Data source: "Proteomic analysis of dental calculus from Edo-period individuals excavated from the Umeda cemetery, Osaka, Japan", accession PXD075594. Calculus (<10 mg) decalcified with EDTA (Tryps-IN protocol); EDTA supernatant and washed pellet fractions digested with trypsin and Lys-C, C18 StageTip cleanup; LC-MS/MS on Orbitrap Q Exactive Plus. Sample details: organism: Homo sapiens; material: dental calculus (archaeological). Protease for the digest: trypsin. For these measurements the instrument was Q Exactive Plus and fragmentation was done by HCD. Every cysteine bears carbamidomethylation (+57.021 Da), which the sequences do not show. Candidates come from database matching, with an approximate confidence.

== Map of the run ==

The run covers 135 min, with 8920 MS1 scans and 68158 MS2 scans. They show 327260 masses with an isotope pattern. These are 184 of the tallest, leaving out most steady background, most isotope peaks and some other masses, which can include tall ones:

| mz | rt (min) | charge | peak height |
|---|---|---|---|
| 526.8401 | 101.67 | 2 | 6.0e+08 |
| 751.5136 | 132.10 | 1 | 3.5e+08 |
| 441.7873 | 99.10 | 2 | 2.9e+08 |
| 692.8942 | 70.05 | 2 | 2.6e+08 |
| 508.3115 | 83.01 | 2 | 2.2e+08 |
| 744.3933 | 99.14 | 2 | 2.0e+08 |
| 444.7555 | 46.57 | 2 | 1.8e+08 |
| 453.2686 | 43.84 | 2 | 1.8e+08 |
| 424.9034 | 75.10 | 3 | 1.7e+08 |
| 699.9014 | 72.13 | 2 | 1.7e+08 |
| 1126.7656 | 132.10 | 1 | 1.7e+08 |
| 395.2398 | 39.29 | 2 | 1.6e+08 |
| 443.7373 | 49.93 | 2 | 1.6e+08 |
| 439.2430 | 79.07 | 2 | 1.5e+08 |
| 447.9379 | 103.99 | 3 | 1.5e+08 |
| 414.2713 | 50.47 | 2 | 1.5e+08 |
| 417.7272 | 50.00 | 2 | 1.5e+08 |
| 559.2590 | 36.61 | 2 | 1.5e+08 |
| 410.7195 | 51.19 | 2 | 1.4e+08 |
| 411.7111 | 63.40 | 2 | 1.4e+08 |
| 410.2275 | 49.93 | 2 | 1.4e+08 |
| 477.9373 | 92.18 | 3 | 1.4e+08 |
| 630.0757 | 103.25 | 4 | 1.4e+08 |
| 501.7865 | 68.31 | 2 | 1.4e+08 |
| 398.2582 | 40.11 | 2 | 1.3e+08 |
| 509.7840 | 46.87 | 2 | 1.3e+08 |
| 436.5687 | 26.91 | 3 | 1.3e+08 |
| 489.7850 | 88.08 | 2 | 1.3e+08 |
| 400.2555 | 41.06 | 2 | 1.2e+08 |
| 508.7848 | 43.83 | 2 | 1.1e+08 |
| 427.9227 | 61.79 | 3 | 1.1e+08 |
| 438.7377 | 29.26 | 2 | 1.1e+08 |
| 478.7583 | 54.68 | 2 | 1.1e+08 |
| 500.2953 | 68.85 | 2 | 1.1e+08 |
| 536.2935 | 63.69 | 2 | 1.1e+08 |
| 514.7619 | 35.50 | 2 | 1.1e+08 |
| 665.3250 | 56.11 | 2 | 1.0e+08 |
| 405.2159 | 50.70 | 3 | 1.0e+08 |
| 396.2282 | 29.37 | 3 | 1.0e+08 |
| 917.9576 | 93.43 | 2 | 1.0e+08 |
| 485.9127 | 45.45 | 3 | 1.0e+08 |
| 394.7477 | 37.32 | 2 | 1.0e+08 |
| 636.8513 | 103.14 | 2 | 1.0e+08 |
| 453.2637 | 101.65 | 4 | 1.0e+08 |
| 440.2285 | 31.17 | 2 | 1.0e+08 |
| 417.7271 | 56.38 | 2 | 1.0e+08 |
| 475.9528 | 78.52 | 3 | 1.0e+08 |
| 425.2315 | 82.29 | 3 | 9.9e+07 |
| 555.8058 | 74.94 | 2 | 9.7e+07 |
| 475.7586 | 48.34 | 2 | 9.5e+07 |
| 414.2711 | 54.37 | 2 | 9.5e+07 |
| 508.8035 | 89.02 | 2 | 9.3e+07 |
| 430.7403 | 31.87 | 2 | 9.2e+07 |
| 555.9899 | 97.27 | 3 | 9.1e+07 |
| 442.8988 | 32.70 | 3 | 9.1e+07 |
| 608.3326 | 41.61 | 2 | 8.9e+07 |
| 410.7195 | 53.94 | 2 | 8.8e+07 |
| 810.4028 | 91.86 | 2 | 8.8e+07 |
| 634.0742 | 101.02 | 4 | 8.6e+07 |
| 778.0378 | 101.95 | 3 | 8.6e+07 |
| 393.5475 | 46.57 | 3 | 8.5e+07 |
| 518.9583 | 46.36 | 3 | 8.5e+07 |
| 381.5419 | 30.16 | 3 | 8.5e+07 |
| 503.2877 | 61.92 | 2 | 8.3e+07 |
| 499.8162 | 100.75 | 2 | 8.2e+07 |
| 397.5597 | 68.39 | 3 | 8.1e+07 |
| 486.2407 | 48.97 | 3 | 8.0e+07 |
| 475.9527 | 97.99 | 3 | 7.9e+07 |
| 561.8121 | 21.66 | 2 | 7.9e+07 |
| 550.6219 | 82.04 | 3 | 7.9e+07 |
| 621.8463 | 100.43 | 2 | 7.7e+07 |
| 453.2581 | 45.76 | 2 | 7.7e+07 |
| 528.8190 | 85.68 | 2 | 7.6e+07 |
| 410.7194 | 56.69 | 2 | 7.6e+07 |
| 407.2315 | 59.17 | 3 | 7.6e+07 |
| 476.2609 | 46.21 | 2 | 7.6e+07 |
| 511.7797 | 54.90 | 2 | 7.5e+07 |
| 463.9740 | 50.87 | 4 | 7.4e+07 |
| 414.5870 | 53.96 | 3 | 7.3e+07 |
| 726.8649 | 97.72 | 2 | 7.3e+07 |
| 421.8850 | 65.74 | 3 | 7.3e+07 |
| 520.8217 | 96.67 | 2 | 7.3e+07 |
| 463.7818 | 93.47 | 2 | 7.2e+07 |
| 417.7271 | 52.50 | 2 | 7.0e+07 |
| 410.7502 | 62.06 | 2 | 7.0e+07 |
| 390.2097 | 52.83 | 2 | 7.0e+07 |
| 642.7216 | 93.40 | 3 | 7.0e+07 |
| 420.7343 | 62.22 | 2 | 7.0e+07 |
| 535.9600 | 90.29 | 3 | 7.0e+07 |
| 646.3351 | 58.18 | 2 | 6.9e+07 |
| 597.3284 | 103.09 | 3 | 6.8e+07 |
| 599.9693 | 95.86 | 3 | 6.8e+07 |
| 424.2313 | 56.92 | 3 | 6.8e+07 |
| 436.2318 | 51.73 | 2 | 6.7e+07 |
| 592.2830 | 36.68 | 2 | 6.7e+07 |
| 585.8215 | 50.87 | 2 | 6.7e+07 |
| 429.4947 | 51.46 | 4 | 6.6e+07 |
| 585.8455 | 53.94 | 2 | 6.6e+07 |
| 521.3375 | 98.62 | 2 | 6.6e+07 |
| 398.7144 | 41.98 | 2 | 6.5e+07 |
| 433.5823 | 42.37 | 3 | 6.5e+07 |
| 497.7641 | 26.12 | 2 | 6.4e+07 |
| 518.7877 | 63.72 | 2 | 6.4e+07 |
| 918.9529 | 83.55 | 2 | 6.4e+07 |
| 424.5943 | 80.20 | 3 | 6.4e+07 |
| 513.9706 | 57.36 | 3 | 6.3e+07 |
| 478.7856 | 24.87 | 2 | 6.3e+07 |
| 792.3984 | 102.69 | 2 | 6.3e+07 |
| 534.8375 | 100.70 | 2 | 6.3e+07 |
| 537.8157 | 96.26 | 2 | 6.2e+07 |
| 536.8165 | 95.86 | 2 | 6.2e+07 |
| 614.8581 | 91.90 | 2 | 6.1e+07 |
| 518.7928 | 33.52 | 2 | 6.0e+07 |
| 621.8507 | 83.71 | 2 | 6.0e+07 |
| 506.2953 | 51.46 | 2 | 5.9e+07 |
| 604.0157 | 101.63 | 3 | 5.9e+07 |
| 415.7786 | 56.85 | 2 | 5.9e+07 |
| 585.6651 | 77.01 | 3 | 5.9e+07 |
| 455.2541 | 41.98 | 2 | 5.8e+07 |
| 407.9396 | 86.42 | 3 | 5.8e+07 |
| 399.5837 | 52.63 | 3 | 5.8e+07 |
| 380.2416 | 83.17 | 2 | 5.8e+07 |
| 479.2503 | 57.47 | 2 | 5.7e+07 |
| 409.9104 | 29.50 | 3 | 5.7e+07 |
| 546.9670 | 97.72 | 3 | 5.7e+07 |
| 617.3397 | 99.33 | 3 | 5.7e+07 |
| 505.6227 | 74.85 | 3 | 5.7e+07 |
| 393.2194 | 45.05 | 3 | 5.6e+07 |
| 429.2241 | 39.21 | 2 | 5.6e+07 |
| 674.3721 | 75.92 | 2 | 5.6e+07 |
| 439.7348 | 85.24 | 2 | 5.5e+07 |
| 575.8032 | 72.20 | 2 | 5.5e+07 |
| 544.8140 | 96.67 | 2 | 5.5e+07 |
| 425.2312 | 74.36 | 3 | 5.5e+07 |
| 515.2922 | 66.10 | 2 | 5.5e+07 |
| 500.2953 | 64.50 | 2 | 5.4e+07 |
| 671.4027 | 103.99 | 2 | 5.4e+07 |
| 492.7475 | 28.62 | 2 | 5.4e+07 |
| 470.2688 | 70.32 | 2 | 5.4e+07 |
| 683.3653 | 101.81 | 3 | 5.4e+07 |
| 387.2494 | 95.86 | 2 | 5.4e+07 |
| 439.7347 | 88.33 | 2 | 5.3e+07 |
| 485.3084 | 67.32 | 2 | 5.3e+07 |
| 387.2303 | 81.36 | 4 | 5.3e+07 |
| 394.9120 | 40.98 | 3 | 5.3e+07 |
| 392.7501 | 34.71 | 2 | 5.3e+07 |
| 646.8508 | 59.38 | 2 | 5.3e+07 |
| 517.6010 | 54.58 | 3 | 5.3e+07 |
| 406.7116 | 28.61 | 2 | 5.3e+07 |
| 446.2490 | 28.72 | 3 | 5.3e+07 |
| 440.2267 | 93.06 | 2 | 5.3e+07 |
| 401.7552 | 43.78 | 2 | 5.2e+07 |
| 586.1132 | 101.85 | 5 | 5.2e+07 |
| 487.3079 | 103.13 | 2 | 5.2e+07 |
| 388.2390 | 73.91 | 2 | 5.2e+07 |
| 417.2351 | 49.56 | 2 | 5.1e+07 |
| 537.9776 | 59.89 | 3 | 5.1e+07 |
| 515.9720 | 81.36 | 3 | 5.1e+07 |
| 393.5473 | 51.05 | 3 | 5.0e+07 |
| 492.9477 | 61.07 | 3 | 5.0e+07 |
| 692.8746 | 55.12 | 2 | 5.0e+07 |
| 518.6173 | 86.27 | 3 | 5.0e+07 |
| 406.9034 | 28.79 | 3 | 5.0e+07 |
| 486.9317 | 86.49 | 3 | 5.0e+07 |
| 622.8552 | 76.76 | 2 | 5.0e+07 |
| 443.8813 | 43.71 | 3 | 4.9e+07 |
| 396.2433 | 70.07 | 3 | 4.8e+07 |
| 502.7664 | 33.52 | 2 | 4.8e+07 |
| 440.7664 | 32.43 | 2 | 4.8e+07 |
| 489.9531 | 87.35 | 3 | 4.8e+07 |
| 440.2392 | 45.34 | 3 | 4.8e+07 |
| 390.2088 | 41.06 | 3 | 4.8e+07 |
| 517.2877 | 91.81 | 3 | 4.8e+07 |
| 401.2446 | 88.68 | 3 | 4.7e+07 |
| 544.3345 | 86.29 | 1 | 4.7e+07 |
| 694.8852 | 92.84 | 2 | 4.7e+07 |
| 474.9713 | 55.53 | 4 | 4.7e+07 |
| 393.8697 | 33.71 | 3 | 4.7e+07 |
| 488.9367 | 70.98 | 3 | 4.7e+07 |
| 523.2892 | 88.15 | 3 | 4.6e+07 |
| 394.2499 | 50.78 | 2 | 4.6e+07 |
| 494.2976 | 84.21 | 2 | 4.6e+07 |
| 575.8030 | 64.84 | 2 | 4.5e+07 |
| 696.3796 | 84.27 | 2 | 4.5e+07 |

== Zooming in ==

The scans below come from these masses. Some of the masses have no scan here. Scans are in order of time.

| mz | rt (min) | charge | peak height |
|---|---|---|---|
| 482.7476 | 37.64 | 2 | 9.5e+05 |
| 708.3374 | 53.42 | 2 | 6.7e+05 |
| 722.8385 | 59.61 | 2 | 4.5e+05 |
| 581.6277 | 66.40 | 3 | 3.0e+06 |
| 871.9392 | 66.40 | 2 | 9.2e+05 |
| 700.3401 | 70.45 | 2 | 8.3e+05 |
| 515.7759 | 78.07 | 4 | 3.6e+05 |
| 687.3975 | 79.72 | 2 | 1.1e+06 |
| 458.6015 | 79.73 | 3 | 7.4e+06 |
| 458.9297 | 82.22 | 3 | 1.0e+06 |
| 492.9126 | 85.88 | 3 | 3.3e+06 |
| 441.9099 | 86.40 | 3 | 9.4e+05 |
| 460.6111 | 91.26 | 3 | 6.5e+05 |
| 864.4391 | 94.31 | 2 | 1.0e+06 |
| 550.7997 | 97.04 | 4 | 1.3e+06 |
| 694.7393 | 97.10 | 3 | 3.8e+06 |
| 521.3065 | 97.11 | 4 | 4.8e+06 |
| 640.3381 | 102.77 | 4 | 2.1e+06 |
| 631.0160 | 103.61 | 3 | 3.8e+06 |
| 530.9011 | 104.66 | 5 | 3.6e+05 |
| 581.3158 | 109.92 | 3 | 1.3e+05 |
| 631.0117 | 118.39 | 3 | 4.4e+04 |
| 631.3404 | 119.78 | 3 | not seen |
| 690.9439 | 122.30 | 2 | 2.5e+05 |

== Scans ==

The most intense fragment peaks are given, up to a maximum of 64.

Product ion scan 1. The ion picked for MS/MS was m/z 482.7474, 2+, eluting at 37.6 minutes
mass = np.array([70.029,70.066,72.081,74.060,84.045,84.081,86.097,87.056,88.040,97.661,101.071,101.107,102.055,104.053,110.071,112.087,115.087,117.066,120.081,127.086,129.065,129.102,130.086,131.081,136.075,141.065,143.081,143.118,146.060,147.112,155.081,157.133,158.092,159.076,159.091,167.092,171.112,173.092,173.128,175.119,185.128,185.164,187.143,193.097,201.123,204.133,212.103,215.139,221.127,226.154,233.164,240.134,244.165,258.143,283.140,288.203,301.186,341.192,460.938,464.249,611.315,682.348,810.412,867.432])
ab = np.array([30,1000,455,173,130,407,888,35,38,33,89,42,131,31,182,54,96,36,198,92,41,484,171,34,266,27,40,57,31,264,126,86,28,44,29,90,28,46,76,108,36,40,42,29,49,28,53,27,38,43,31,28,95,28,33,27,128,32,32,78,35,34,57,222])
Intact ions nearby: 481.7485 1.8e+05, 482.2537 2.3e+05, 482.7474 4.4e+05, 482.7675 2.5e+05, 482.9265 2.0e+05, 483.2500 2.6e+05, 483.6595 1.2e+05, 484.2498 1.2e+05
Best hit: PGGAAFYGPK, 99%
Fragment matches: [(70.07, "imm P"), (129.10, "y1-H2O"), (84.08, "imm K-NH3"), (136.08, "imm Y"), (147.11, "y1"), (867.43, "y9"), (120.08, "imm F"), (130.09, "y1-NH3"), (301.19, "y3"), (155.08, "b2"), (244.17, "y2"), (127.09, "a2"), (464.25, "y4"), (810.41, "y8"), (212.10, "b3"), (226.15, "y2-H2O"), (101.11, "imm K"), (611.32, "y5"), (682.35, "y6"), (283.14, "b4")]

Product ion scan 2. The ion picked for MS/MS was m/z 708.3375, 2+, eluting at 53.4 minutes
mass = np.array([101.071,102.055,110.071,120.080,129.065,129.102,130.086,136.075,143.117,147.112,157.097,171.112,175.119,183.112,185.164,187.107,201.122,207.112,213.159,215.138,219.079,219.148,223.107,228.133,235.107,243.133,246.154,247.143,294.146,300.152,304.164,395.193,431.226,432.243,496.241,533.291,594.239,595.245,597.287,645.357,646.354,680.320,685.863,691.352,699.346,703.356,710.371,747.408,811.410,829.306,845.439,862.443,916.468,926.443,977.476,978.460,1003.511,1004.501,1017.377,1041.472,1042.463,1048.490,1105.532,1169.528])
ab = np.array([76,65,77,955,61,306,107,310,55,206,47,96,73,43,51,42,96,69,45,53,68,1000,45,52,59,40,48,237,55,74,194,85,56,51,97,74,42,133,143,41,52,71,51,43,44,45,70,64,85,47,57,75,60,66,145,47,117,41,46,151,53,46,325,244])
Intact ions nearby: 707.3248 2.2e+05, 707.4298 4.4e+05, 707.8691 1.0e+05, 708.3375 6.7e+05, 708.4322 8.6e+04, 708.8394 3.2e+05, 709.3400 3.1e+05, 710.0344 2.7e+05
Best hit: FVGADDTLTTTM[Oxidation]K, 99%
Fragment matches: [(219.15, "a2"), (120.08, "imm F"), (1105.53, "y11-CH4SO"), (129.10, "y1-H2O"), (1169.53, "y11"), (247.14, "b2"), (147.11, "y1"), (304.16, "b3"), (1041.47, "y9"), (977.48, "y9-CH4SO"), (597.29, "y5"), (130.09, "y1-NH3"), (496.24, "y4"), (395.19, "y3"), (101.07, "internal GA-CO"), (862.44, "y8-CH4SO"), (533.29, "y5-CH4SO"), (710.37, "y6"), (926.44, "y8"), (129.07, "internal GA"), (294.15, "y2"), (215.14, "internal TL"), (228.13, "internal VGA"), (432.24, "y4-CH4SO"), (157.10, "internal VG")]

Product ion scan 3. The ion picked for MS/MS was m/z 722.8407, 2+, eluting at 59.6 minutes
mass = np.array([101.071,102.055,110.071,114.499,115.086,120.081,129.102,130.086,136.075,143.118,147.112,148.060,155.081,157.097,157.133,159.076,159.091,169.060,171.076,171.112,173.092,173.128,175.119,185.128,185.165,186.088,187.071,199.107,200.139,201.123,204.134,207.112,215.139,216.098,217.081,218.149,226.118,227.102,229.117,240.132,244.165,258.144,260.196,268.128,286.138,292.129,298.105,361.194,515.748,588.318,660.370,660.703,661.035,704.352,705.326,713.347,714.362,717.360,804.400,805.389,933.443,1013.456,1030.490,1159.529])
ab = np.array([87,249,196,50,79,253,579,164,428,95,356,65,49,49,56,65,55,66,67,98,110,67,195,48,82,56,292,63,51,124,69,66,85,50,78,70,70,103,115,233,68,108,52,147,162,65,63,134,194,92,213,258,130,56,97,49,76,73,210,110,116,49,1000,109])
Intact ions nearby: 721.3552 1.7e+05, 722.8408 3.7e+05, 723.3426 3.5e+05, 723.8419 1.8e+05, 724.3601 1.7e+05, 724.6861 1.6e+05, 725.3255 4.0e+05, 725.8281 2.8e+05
Best hit: EGVEPQ[Deamidated]SEQVWR, 98%
Fragment matches: [(1030.49, "y8"), (187.07, "b2"), (102.06, "a1"), (804.40, "y6"), (175.12, "y1"), (515.75, "y8++"), (286.14, "b3"), (268.13, "b3-H2O"), (361.19, "y2"), (933.44, "y7"), (1159.53, "y9"), (258.14, "a3"), (588.32, "y4"), (101.07, "imm Q"), (717.36, "y5"), (169.06, "b2-H2O"), (159.08, "a2"), (159.09, "imm W"), (1013.46, "y8-NH3")]

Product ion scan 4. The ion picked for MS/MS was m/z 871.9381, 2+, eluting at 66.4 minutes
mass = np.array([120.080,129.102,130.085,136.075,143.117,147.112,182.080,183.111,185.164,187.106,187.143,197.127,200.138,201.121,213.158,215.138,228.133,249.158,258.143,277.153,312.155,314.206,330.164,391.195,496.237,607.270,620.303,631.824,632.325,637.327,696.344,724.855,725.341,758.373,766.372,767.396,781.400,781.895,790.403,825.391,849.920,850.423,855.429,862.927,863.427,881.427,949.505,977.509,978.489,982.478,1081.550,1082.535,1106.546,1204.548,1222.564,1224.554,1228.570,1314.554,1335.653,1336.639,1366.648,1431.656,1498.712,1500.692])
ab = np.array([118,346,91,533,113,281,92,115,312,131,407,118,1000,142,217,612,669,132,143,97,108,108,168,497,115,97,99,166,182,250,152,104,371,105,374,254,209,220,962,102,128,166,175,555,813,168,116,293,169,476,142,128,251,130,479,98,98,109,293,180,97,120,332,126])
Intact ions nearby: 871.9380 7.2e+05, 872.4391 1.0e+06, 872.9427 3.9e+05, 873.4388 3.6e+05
Best hit: TLVSNM[Oxidation]VTGVTQGYEK, 99%
Fragment matches: [(863.43, "p-H2O++ iso1"), (215.14, "b2"), (862.93, "p-H2O++"), (136.08, "imm Y"), (982.48, "y9"), (187.14, "a2"), (725.34, "y6"), (129.10, "y1-H2O"), (147.11, "y1"), (881.43, "y8"), (258.14, "y2-H2O"), (1081.55, "y10"), (197.13, "b2-H2O"), (496.24, "y4"), (314.21, "b3"), (1228.57, "y11"), (607.27, "y5-NH3"), (130.09, "y1-NH3")]

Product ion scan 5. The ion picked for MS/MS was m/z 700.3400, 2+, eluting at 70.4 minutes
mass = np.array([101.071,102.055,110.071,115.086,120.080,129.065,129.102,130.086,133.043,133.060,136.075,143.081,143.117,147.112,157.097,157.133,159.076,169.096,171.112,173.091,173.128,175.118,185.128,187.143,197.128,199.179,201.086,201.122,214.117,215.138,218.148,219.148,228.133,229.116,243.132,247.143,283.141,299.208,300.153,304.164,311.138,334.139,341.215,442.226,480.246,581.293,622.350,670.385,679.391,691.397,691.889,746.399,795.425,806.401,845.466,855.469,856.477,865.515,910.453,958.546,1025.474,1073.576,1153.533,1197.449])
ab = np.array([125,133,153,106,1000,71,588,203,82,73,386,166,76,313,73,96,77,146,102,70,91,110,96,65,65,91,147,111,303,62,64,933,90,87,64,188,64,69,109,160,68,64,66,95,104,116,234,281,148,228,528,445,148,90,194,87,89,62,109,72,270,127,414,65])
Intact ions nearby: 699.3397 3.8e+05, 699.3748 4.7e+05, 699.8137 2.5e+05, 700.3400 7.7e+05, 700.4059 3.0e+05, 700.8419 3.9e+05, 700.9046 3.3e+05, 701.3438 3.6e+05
Compared with scan 2, the neutral mass is about 15.99 Da lighter. The peaks in common include that scan's b2, b3 and y1. Shifted by that mass: that scan's y4 to 480.25, y5 to 581.29, y8 to 910.45, y9 to 1025.47, y11 to 1153.53.
Best hit: FVGADDTLTTTMK, 99%
Fragment matches: [(120.08, "imm F"), (219.15, "a2"), (129.10, "y1-H2O"), (1153.53, "y11"), (147.11, "y1"), (1025.47, "y9"), (130.09, "y1-NH3"), (247.14, "b2"), (304.16, "b3"), (795.43, "y7"), (581.29, "y5"), (910.45, "y8"), (480.25, "y4"), (228.13, "internal VGA"), (334.14, "internal TTM")]

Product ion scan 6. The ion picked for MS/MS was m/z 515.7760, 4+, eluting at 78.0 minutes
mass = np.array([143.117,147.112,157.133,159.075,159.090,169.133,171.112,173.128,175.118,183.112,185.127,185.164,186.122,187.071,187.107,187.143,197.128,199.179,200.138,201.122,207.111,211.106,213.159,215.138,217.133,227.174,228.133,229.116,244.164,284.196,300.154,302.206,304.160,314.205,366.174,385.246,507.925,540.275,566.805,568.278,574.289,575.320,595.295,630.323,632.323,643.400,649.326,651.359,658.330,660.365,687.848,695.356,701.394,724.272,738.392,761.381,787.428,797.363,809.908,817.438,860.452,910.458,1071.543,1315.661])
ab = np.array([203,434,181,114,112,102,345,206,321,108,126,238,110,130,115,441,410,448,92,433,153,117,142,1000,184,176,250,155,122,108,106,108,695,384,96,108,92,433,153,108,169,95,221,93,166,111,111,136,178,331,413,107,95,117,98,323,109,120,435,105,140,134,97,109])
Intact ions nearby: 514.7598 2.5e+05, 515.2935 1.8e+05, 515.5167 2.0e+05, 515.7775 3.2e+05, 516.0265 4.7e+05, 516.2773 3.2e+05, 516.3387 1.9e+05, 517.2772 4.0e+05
Best hit: VQLTPFGKSELERVGN[Deamidated]ER, 90%
Fragment matches: [(304.16, "y2"), (809.91, "y14++"), (540.28, "y14+++"), (687.85, "y12++"), (761.38, "y13++"), (175.12, "y1"), (228.13, "b2"), (595.30, "y10++"), (211.11, "b2-NH3"), (507.93, "y13+++"), (200.14, "a2")]

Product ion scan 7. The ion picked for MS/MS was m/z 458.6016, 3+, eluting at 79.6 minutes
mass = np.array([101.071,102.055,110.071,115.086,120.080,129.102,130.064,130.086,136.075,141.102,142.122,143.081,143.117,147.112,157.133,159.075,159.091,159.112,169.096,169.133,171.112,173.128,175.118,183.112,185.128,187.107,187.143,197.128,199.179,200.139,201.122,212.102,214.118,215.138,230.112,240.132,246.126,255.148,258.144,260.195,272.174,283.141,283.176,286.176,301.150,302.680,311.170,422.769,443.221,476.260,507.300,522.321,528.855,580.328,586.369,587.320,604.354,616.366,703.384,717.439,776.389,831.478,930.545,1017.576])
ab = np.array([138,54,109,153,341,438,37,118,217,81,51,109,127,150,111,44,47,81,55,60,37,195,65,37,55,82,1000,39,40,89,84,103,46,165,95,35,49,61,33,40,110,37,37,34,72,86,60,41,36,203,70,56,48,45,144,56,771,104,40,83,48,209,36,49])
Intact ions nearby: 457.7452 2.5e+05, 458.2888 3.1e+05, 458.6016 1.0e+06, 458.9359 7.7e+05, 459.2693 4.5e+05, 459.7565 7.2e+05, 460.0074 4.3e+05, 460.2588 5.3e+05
Best hit: TIAASVNIPGFRK, 99%
Fragment matches: [(187.14, "a2"), (604.35, "y5"), (129.10, "y1-H2O"), (120.08, "imm F"), (831.48, "y7"), (215.14, "b2"), (115.09, "internal AA-CO"), (147.11, "y1"), (130.09, "y1-NH3"), (157.13, "internal IA-CO"), (143.08, "internal AA"), (212.10, "internal AAS-H2O"), (230.11, "internal AAS"), (302.68, "y5++"), (717.44, "y6"), (187.11, "internal SV"), (159.11, "internal SV-CO"), (301.15, "internal SVN"), (507.30, "y4"), (169.10, "internal SV-H2O"), (185.13, "internal IA"), (1017.58, "y9"), (214.12, "internal VN"), (580.33, "y11++"), (159.08, "internal AS"), (197.13, "b2-H2O"), (283.14, "internal SVN-H2O"), (930.55, "y8"), (240.13, "internal ASV-H2O"), (286.18, "b3"), (258.14, "internal ASV")]

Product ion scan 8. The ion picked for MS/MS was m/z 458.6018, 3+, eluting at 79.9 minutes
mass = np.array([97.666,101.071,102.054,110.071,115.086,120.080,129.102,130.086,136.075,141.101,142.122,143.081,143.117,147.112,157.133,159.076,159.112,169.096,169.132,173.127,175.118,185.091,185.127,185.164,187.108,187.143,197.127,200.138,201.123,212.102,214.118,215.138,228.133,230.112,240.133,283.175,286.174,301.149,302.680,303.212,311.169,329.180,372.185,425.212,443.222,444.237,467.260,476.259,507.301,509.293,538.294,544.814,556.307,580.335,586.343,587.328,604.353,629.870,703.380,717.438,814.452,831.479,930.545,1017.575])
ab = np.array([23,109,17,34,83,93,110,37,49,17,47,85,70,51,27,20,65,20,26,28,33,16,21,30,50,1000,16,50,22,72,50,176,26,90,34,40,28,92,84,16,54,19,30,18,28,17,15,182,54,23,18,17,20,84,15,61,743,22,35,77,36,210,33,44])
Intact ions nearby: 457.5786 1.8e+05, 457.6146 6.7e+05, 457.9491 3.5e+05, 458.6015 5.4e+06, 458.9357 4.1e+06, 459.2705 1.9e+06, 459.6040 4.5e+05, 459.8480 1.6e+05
The same precursor as scan 7 and at about the same time. The peaks in common include that scan's y4, y5, y5++, y6, y7, y8, y9 and y11++.
Best hit: TIAASVNIPGFRK, 99%
Fragment matches: [(187.14, "a2"), (604.35, "y5"), (831.48, "y7"), (215.14, "b2"), (129.10, "y1-H2O"), (120.08, "imm F"), (301.15, "internal SVN"), (230.11, "internal AAS"), (143.08, "internal AA"), (580.34, "y11++"), (302.68, "y5++"), (115.09, "internal AA-CO"), (717.44, "y6"), (212.10, "internal AAS-H2O"), (159.11, "internal SV-CO"), (587.33, "y5-NH3"), (507.30, "y4"), (147.11, "y1"), (200.14, "internal NI-CO"), (214.12, "internal VN"), (187.11, "internal SV"), (1017.58, "y9"), (130.09, "y1-NH3"), (814.45, "y7-NH3"), (930.55, "y8"), (372.19, "internal ASVN"), (286.17, "b3"), (157.13, "internal IA-CO"), (228.13, "internal NI"), (509.29, "y9++"), (185.13, "internal IA"), (159.08, "internal AS"), (169.10, "internal SV-H2O"), (329.18, "internal AASV"), (544.81, "y10++"), (303.21, "y2"), (197.13, "b2-H2O")]

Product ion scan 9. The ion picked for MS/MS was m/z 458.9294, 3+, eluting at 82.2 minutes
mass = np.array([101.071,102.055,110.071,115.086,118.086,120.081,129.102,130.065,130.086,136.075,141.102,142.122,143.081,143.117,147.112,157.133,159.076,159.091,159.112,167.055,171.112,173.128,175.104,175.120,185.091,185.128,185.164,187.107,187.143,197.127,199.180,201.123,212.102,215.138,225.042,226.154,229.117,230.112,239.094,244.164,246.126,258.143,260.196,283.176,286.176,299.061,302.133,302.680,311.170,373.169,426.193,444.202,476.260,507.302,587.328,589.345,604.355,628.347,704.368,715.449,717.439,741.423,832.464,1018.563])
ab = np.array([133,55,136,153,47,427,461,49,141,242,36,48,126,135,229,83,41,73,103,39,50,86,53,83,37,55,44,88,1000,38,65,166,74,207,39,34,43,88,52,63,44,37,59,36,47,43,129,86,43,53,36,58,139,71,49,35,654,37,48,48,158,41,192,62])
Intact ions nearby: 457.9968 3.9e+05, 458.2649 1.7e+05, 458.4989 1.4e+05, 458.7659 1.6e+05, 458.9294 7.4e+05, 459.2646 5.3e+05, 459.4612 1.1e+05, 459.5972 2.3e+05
Relative to scan 8, this peptide measures about 0.98 Da heavier. Recurring here: scan 8's b2, b3, y1, y4, y5, y5++ and y6. Shifted by that mass: that scan's y7 to 832.46, y9 to 1018.56.
Best hit: TIAASVN[Deamidated]IPGFRK, 99%
Fragment matches: [(187.14, "a2"), (604.36, "y5"), (129.10, "y1-H2O"), (120.08, "imm F"), (147.11, "y1"), (215.14, "b2"), (832.46, "y7"), (201.12, "internal N[Deamidated]I-CO"), (717.44, "y6"), (115.09, "internal AA-CO"), (130.09, "y1-NH3"), (302.13, "internal SVN[Deamidated]"), (143.08, "internal AA"), (159.11, "internal SV-CO"), (187.11, "internal SV"), (230.11, "internal AAS"), (302.68, "y5++"), (157.13, "internal IA-CO"), (212.10, "internal AAS-H2O"), (507.30, "y4"), (1018.56, "y9"), (185.13, "internal IA"), (373.17, "internal ASVN[Deamidated]"), (587.33, "y5-NH3"), (286.18, "b3"), (229.12, "internal N[Deamidated]I"), (159.08, "internal AS"), (197.13, "b2-H2O"), (258.14, "internal ASV")]

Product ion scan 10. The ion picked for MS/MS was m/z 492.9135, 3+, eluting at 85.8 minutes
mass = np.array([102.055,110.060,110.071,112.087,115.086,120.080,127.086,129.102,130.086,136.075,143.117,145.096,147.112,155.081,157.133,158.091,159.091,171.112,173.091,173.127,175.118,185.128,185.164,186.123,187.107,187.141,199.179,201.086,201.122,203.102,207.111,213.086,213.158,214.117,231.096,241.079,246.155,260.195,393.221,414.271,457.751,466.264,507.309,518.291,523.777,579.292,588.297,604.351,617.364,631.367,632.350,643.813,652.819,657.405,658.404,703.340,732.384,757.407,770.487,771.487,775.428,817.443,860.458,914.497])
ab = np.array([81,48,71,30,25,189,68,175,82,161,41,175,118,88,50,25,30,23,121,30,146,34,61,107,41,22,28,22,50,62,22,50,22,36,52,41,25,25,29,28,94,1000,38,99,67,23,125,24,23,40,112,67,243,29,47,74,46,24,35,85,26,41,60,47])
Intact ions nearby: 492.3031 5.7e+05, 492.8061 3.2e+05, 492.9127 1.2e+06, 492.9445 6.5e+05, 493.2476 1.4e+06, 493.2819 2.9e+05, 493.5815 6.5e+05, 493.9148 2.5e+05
Best hit: ATQ[Deamidated]EDPWRVFAR, 90%
Fragment matches: [(466.26, "y7++"), (652.82, "y10++"), (120.08, "imm F"), (145.10, "a2"), (175.12, "y1"), (588.30, "y9++"), (173.09, "b2"), (457.75, "y7-NH3++"), (155.08, "b2-H2O"), (102.06, "imm E"), (703.34, "y11++"), (523.78, "y8++"), (643.81, "y10-H2O++"), (203.10, "internal TQ[Deamidated]-CO"), (231.10, "internal TQ[Deamidated]"), (213.09, "internal DP"), (914.50, "y7-NH3"), (817.44, "y6-NH3"), (631.37, "y5-NH3"), (112.09, "imm R-NH3"), (159.09, "imm W"), (393.22, "y3"), (158.09, "y1-NH3"), (246.16, "y2"), (757.41, "internal PWRVFA"), (579.29, "y9-H2O++")]

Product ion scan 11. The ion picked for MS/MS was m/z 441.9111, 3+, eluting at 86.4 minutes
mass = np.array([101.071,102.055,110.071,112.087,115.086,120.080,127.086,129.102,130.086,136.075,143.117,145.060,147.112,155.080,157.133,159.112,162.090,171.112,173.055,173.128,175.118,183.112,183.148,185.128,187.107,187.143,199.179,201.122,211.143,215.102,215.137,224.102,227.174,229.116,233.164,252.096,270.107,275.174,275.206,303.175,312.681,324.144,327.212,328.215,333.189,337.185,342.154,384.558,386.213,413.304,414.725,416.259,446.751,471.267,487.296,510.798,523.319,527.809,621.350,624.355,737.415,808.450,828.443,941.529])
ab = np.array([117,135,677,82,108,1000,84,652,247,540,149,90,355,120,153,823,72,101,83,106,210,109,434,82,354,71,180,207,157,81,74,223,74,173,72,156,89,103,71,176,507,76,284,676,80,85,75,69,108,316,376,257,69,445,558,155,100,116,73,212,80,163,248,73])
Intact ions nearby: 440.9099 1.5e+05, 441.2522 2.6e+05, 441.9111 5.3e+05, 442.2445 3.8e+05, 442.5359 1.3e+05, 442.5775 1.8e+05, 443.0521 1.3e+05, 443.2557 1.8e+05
Best hit: DGPILGFHAIGAR, 99%
Fragment matches: [(120.08, "imm F"), (110.07, "imm H"), (487.30, "y5"), (312.68, "y6++"), (471.27, "y9++"), (414.73, "y8++"), (416.26, "y4"), (828.44, "y8"), (624.36, "y6"), (175.12, "y1"), (303.18, "y3"), (252.10, "b3-H2O"), (527.81, "y10++"), (386.21, "y7++"), (145.06, "a2"), (270.11, "b3"), (173.06, "b2"), (112.09, "imm R-NH3"), (342.15, "internal GFH"), (941.53, "y9"), (384.56, "y11+++")]

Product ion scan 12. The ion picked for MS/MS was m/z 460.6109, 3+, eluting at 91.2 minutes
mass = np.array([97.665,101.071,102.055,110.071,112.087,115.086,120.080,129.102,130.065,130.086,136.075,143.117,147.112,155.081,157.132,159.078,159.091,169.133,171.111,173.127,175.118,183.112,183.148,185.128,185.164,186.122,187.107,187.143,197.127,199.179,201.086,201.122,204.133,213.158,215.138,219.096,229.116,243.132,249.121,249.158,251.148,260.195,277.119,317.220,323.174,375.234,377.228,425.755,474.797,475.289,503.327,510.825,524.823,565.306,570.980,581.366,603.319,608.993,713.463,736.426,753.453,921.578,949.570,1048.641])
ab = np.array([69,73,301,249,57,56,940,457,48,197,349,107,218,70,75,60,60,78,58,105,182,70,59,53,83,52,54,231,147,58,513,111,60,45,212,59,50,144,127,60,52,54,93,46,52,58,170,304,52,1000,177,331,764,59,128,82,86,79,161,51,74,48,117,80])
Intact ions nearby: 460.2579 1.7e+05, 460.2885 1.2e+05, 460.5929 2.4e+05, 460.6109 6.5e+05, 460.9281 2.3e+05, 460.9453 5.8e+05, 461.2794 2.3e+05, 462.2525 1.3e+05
Best hit: RRPMIVPVVIEA, 90%
Fragment matches: [(475.29, "b8++"), (524.82, "b9++"), (201.09, "y2-H2O"), (425.76, "b7++"), (102.06, "imm E"), (377.23, "b6++"), (949.57, "b8"), (581.37, "b10++"), (1048.64, "b9"), (753.45, "b6"), (219.10, "y2"), (112.09, "imm R-NH3"), (736.43, "b6-NH3"), (921.58, "a8")]

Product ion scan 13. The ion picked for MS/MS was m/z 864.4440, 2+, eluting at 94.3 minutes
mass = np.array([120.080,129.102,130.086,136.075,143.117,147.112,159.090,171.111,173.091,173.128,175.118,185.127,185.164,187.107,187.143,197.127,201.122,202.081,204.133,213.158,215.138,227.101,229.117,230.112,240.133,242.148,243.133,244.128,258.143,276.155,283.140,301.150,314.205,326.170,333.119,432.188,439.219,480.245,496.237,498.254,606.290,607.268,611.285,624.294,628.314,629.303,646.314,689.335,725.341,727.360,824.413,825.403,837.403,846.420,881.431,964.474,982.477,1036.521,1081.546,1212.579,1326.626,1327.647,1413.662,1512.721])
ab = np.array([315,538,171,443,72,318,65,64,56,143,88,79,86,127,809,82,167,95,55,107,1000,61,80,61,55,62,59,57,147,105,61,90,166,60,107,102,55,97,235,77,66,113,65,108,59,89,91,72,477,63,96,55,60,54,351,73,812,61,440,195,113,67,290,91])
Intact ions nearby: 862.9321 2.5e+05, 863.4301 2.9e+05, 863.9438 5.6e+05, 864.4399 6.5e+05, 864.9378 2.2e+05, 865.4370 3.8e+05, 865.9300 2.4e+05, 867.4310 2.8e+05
Best hit: TLVSNMVTGVTQGYEK selected as M+1, 99%
Fragment matches: [(215.14, "b2"), (982.48, "y9"), (187.14, "a2"), (129.10, "y1-H2O"), (725.34, "y6"), (136.08, "imm Y"), (1081.55, "y10"), (881.43, "y8"), (147.11, "y1"), (1413.66, "y13"), (496.24, "y4"), (1212.58, "y11"), (130.09, "y1-NH3"), (201.12, "internal VT"), (314.21, "b3"), (258.14, "y2-H2O"), (173.13, "internal VT-CO"), (187.11, "internal VS"), (1326.63, "y12"), (607.27, "y5-NH3"), (624.29, "y5"), (213.16, "internal LV"), (333.12, "internal SNM"), (276.16, "y2"), (432.19, "internal VSNM"), (824.41, "y7"), (202.08, "internal SN"), (1512.72, "y14"), (646.31, "b6"), (301.15, "internal VSN"), (185.16, "internal LV-CO"), (197.13, "b2-H2O"), (498.25, "b5-NH3"), (964.47, "y9-H2O"), (606.29, "y5-H2O"), (283.14, "internal VSN-H2O"), (230.11, "internal TQ"), (628.31, "b6-H2O"), (439.22, "y3")]

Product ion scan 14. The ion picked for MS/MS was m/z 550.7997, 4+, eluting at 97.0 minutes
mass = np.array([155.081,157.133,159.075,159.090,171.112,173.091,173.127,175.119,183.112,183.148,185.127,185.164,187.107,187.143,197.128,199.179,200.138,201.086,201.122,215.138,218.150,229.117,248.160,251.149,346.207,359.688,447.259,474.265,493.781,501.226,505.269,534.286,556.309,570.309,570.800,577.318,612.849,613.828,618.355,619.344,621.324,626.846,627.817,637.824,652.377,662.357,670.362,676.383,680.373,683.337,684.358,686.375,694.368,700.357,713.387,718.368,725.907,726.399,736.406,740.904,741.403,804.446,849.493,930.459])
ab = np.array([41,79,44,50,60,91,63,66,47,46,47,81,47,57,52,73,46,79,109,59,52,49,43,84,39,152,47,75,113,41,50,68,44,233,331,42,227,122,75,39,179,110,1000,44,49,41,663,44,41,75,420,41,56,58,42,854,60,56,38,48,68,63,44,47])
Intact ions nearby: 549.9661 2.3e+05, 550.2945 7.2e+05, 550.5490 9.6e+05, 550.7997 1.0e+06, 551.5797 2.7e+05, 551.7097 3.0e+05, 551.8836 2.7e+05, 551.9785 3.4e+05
Best hit: DWRGGRGILENIIPSSTGAAK selected as M+2, 90%
Fragment matches: [(627.82, "b11++"), (718.37, "y8"), (684.36, "b12++"), (570.80, "b10++"), (621.32, "y7"), (359.69, "y8++"), (201.12, "y2-NH3"), (741.40, "b13++ iso1"), (534.29, "y6"), (171.11, "internal GI"), (700.36, "y8-H2O"), (218.15, "y2"), (159.09, "imm W"), (740.90, "b13++"), (447.26, "y5"), (200.14, "y2-H2O"), (159.08, "internal TG"), (501.23, "internal PSSTGA"), (346.21, "y4")]

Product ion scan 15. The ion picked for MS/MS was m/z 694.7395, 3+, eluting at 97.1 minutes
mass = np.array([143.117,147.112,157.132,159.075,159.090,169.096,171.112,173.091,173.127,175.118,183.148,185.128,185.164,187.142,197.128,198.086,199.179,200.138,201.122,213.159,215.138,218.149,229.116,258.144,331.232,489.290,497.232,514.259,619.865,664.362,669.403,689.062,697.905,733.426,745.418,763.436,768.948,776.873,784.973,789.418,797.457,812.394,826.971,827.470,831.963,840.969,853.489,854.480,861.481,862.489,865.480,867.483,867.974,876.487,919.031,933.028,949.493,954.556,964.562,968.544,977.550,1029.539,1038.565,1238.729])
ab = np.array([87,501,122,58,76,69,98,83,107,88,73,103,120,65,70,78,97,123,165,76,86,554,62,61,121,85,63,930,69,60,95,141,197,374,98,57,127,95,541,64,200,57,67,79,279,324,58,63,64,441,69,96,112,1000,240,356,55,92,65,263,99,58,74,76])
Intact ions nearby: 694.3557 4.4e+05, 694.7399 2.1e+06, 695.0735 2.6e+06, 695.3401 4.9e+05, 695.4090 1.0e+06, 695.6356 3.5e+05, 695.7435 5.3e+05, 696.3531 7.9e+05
Best hit: RIEDVRIVLSGVGAAGSAIAK, 99%
Fragment matches: [(876.49, "b18++"), (514.26, "b4"), (218.15, "y2"), (784.97, "y17++"), (147.11, "y1"), (733.43, "b14++"), (933.03, "b19++"), (840.97, "b17++"), (831.96, "b17-H2O++"), (968.54, "b20++"), (797.46, "b16++"), (697.91, "b13++"), (201.12, "y2-NH3"), (689.06, "p-NH3+++"), (768.95, "b15++"), (200.14, "y2-H2O"), (157.13, "internal AI-CO"), (331.23, "y3"), (185.16, "internal IV-CO"), (867.97, "b18-NH3++"), (185.13, "internal AI"), (745.42, "y9"), (867.48, "b18-H2O++"), (213.16, "internal IV"), (619.87, "b11++"), (865.48, "b7-NH3"), (497.23, "b4-NH3"), (258.14, "internal LSG"), (159.08, "internal SA")]

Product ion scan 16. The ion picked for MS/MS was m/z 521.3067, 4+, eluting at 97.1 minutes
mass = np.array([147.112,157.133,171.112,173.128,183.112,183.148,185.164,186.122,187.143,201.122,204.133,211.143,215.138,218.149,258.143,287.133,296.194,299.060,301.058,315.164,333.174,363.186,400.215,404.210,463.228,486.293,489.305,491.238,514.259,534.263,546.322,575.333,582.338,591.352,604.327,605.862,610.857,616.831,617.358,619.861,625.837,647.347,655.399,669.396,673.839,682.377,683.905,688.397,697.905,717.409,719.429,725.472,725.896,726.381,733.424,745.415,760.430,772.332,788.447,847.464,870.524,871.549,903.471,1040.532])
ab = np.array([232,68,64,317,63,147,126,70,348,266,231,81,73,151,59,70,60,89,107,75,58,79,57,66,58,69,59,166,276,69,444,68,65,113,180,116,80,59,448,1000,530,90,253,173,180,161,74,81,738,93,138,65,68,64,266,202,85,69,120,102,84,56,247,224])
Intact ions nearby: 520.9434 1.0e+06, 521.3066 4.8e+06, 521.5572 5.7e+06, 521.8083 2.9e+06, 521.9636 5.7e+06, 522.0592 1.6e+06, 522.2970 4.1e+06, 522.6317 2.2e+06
The same neutral mass as scan 15, at another charge and at about the same time. Recurring here: that scan's b4, b11++, b13++, b14++, y1, y2 and y9.
Best hit: RIEDVRIVLSGVGAAGSAIAK, 99%
Fragment matches: [(619.86, "b11++"), (697.91, "b13++"), (617.36, "y7"), (546.32, "y6"), (514.26, "b4"), (733.42, "b14++"), (201.12, "y2-NH3"), (147.11, "y1"), (745.42, "y9"), (669.40, "b12++"), (218.15, "y2"), (788.45, "b16-H2O++"), (591.35, "b10++"), (760.43, "b15-NH3++"), (688.40, "y8"), (610.86, "b11-H2O++"), (287.13, "internal AAGS"), (258.14, "internal LSG"), (489.31, "y5")]
Probably mixed in: LSLPIHDAILSAEGK (3+, m/z 521.96): y2 204.13, y3 333.17, y4 404.21, y6 604.33, y7 717.41, b8 847.46, y9 903.47, y10 1040.53

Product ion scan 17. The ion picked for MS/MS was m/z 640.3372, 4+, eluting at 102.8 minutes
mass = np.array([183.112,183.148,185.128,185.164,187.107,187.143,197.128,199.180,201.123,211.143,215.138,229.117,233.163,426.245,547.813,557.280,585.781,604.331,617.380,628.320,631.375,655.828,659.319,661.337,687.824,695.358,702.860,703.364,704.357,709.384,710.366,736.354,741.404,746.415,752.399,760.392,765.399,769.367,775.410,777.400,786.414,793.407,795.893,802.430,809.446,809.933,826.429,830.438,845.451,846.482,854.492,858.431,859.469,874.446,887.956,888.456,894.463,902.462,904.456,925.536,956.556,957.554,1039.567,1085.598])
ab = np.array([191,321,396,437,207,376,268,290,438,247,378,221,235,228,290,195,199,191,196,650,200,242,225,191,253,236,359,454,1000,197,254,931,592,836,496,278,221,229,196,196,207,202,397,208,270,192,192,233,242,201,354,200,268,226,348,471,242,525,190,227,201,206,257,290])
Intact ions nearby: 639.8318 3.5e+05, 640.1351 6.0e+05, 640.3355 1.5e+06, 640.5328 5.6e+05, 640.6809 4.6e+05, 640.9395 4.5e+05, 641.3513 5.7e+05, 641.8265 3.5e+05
Best hit: SRFIIEPLEPGFGYTLGNSM[Oxidation]RR selected as M+2, 90%
Fragment matches: [(736.35, "y6"), (746.42, "b6"), (902.46, "b16-NH3++"), (1085.60, "b9"), (687.82, "y12++"), (845.45, "b15-H2O++"), (659.32, "y11++"), (957.55, "b8 iso1"), (956.56, "b8"), (585.78, "y10++"), (617.38, "b5"), (557.28, "y9++")]

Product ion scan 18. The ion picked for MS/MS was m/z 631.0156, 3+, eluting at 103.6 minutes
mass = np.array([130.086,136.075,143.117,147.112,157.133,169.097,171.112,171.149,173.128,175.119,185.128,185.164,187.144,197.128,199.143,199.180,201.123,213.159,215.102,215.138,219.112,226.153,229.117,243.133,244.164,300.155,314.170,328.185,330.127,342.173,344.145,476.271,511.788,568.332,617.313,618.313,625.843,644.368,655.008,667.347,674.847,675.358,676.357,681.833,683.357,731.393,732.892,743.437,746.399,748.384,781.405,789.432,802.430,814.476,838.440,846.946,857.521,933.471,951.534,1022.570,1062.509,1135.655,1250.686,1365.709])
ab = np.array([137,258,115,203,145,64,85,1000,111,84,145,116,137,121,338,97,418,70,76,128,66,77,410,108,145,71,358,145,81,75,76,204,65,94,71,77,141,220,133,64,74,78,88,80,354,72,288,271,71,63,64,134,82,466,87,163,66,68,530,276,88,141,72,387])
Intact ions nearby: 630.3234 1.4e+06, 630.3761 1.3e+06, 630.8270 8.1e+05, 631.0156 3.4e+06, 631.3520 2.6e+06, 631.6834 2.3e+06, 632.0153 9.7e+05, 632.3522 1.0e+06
Best hit: VVDLVDDLAHAVRVQEI, 99%
Fragment matches: [(171.15, "a2"), (951.53, "y8"), (814.48, "y7"), (201.12, "internal DL-CO"), (229.12, "internal DL"), (1365.71, "y12"), (314.17, "b3"), (683.36, "y12++"), (199.14, "b2"), (732.89, "y13++"), (1022.57, "y9"), (743.44, "y6"), (644.37, "y5"), (476.27, "y8++"), (846.95, "y15++"), (185.13, "internal LA"), (157.13, "internal LA-CO"), (328.19, "internal VDL"), (1135.66, "y10"), (625.84, "y11++"), (789.43, "y14++"), (185.16, "internal LV-CO"), (143.12, "internal AV-CO"), (243.13, "y2-H2O"), (568.33, "y10++"), (838.44, "y15-NH3++"), (171.11, "internal AV"), (330.13, "internal VDD"), (344.15, "internal DDL"), (215.10, "internal VD"), (674.85, "y12-NH3++"), (1250.69, "y11"), (300.16, "internal DLA"), (213.16, "internal LV"), (511.79, "y9++")]
Probably mixed in: VNQIGSLTETLEAVEMAHRAGYK (4+, m/z 630.07): y1 147.11, b3 342.17, y6 731.39, y7 802.43, y8 933.47, y9 1062.51

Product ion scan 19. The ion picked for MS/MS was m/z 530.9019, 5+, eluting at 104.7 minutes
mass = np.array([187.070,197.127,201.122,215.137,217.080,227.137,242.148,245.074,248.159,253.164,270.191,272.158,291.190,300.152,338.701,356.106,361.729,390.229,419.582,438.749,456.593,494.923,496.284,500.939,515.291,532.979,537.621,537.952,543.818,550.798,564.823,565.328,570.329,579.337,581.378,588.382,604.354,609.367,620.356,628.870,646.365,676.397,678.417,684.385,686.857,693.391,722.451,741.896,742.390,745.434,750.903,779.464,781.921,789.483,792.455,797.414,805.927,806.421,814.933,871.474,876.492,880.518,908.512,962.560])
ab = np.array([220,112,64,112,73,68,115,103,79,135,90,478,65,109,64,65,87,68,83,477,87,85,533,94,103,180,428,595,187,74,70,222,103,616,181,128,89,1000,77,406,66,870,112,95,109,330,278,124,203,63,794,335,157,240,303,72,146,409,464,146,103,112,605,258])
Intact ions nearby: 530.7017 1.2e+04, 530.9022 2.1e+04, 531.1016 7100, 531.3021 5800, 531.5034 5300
Best hit: unidentified

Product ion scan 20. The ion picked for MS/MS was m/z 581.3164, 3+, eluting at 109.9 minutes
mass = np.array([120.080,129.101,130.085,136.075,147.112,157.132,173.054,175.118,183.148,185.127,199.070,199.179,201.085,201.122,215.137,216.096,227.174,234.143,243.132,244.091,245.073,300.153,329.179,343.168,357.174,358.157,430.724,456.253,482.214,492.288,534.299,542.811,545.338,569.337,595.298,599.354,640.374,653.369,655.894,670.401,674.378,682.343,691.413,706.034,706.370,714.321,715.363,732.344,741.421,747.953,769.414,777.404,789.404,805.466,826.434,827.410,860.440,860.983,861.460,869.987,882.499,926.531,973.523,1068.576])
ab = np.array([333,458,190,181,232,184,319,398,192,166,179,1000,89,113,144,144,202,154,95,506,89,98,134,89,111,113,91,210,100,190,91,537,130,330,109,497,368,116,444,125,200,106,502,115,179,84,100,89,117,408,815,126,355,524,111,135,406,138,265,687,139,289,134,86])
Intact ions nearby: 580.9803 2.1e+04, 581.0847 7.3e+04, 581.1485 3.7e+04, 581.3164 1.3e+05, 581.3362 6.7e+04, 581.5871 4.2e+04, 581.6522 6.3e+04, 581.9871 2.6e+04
Best hit: RADILAQ[Deamidated]LADELERK, 99%
Fragment matches: [(769.41, "b7"), (129.10, "y1-H2O"), (860.44, "y7"), (640.37, "b6"), (789.40, "y6"), (569.34, "b5"), (147.11, "y1"), (456.25, "b4"), (674.38, "y5"), (130.09, "y1-NH3"), (882.50, "b8"), (329.18, "y5-NH3++"), (973.52, "y8"), (545.34, "y4"), (741.42, "a7"), (358.16, "internal DEL"), (300.15, "internal ADI"), (430.72, "y7++"), (343.17, "b3")]

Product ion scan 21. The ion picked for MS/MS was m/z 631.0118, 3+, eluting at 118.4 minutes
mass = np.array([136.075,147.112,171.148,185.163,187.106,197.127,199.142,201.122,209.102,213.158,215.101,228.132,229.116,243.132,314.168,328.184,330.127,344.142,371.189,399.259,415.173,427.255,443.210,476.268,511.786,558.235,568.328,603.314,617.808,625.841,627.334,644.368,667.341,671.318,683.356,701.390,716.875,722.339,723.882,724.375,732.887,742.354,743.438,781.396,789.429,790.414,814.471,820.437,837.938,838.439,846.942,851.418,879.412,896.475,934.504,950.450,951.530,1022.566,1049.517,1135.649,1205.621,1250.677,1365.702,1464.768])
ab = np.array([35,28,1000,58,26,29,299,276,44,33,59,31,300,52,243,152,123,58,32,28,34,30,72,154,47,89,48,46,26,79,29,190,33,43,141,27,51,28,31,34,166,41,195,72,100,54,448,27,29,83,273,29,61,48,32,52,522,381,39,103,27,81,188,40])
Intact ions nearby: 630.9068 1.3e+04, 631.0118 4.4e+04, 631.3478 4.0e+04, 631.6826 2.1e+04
Same precursor as scan 18, but 15 min later. Recurring here: that scan's y10++, y11, y11++, y12, y12++, y13++, y14++ and y15++.
Best hit: VVDLVDDLAHAVRVQEI, 99%
Fragment matches: [(171.15, "a2"), (951.53, "y8"), (814.47, "y7"), (1022.57, "y9"), (229.12, "internal DL"), (199.14, "b2"), (201.12, "internal DL-CO"), (846.94, "y15++"), (314.17, "b3"), (743.44, "y6"), (644.37, "y5"), (1365.70, "y12"), (732.89, "y13++"), (476.27, "y8++"), (328.18, "internal VDL"), (683.36, "y12++"), (330.13, "internal VDD"), (1135.65, "y10"), (789.43, "y14++"), (1250.68, "y11"), (625.84, "y11++"), (443.21, "internal DLVD"), (215.10, "internal VD"), (344.14, "internal DDL"), (185.16, "internal LV-CO"), (243.13, "y2-H2O"), (896.48, "y16++"), (568.33, "y10++"), (511.79, "y9++"), (209.10, "internal AH"), (1464.77, "y13"), (724.38, "y13-NH3++"), (213.16, "internal LV"), (371.19, "y3-H2O"), (934.50, "y8-NH3"), (228.13, "internal VQ"), (723.88, "y13-H2O++"), (427.26, "b4"), (837.94, "y15-H2O++"), (399.26, "a4"), (187.11, "internal VD-CO")]

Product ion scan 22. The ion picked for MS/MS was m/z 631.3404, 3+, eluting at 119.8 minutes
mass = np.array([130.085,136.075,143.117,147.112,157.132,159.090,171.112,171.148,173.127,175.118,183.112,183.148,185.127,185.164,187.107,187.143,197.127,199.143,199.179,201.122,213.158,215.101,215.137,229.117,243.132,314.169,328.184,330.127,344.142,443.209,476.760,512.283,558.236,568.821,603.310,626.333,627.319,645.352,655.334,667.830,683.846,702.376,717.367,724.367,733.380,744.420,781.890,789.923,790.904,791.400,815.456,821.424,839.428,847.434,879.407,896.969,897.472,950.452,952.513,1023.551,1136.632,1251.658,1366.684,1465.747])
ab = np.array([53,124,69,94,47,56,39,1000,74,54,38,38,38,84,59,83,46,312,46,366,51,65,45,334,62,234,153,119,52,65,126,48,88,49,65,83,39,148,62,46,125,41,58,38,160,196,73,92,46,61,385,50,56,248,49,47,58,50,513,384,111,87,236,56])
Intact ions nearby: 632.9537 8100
Relative to scan 18, the neutral mass is about 0.97 Da heavier. Shared peaks include that scan's b2 and b3. Shifted by that mass, divided by the ion's charge: scan 18's y5 to 645.35, y6 to 744.42, y7 to 815.46, y8 to 952.51, y8++ to 476.76.
Best hit: VVDLVDDLAHAVRVQ[Deamidated]EI, 98%
Fragment matches: [(171.15, "a2"), (952.51, "y8"), (815.46, "y7"), (1023.55, "y9"), (201.12, "internal DL-CO"), (229.12, "internal DL"), (199.14, "b2"), (847.43, "y15++"), (1366.68, "y12"), (314.17, "b3"), (744.42, "y6"), (733.38, "y13++"), (328.18, "internal VDL"), (645.35, "y5"), (476.76, "y8++"), (683.85, "y12++"), (330.13, "internal VDD"), (1136.63, "y10"), (789.92, "y14++"), (1251.66, "y11"), (185.16, "internal LV-CO"), (626.33, "y11++"), (143.12, "internal AV-CO"), (215.10, "internal VD"), (443.21, "internal DLVD"), (243.13, "y2-H2O"), (187.11, "internal VD-CO"), (897.47, "y16++ iso1"), (1465.75, "y13"), (344.14, "internal DDL"), (213.16, "internal LV"), (568.82, "y10++"), (512.28, "y9++"), (157.13, "internal LA-CO"), (896.97, "y16++"), (702.38, "b13++"), (171.11, "internal AV"), (185.13, "internal LA")]

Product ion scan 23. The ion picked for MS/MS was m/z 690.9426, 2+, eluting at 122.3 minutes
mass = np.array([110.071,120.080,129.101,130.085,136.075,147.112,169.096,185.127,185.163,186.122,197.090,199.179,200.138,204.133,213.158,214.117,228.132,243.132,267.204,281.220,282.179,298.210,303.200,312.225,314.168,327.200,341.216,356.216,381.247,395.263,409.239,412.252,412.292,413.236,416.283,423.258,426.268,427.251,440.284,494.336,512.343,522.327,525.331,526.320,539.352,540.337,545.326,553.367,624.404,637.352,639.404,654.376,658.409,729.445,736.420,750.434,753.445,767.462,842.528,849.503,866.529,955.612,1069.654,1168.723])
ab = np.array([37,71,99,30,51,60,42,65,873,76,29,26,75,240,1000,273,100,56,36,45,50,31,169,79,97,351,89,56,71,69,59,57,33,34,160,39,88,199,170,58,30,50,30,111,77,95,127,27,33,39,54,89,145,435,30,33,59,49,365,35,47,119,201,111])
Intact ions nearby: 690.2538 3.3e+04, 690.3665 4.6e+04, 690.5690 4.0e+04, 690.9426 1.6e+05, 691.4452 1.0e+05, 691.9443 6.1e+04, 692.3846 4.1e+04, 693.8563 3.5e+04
Best hit: VLVNLIALELVGK, 99%
Fragment matches: [(213.16, "b2"), (185.16, "a2"), (729.45, "y7"), (842.53, "y8"), (327.20, "internal LVN"), (214.12, "internal VN"), (204.13, "y2"), (1069.65, "y10"), (427.25, "internal IALE"), (440.28, "internal LVNL"), (303.20, "y3"), (416.28, "y4"), (658.41, "y6"), (545.33, "y5"), (955.61, "y9"), (1168.72, "y11"), (526.32, "y10-H2O++"), (228.13, "internal NL"), (129.10, "y1-H2O"), (314.17, "internal ALE"), (341.22, "internal NLI"), (426.27, "b4"), (312.23, "b3"), (539.35, "b5"), (186.12, "y2-H2O"), (200.14, "internal NL-CO"), (185.13, "internal IA"), (147.11, "y1"), (409.24, "b4-NH3"), (412.25, "internal NLIA"), (356.22, "internal LEL"), (243.13, "internal LE"), (522.33, "b5-NH3"), (298.21, "internal LIA"), (130.09, "y1-NH3")]

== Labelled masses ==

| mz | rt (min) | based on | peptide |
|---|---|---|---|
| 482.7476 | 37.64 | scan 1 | PGGAAFYGPK |
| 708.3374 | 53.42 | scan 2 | FVGADDTLTTTM[Oxidation]K |
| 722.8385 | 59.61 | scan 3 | EGVEPQ[Deamidated]SEQVWR |
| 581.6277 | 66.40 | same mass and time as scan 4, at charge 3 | TLVSNM[Oxidation]VTGVTQGYEK |
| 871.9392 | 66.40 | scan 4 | TLVSNM[Oxidation]VTGVTQGYEK |
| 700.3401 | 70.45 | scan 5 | FVGADDTLTTTMK |
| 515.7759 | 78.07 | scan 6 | VQLTPFGKSELERVGN[Deamidated]ER |
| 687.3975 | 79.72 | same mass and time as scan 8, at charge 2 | TIAASVNIPGFRK |
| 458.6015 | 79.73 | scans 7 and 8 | TIAASVNIPGFRK |
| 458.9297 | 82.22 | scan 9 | TIAASVN[Deamidated]IPGFRK |
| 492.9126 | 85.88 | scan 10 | ATQ[Deamidated]EDPWRVFAR |
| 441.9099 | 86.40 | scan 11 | DGPILGFHAIGAR |
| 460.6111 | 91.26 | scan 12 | RRPMIVPVVIEA |
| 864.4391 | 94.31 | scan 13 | TLVSNMVTGVTQGYEK selected as M+1 |
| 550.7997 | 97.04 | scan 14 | DWRGGRGILENIIPSSTGAAK selected as M+2 |
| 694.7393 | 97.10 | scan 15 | RIEDVRIVLSGVGAAGSAIAK |
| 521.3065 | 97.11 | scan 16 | RIEDVRIVLSGVGAAGSAIAK |
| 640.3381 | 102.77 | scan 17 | SRFIIEPLEPGFGYTLGNSM[Oxidation]RR selected as M+2 |
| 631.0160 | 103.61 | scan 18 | VVDLVDDLAHAVRVQEI |
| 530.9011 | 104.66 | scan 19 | no label |
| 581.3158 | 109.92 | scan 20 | RADILAQ[Deamidated]LADELERK |
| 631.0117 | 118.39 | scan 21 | VVDLVDDLAHAVRVQEI |
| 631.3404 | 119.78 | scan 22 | VVDLVDDLAHAVRVQ[Deamidated]EI |
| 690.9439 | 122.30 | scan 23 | VLVNLIALELVGK |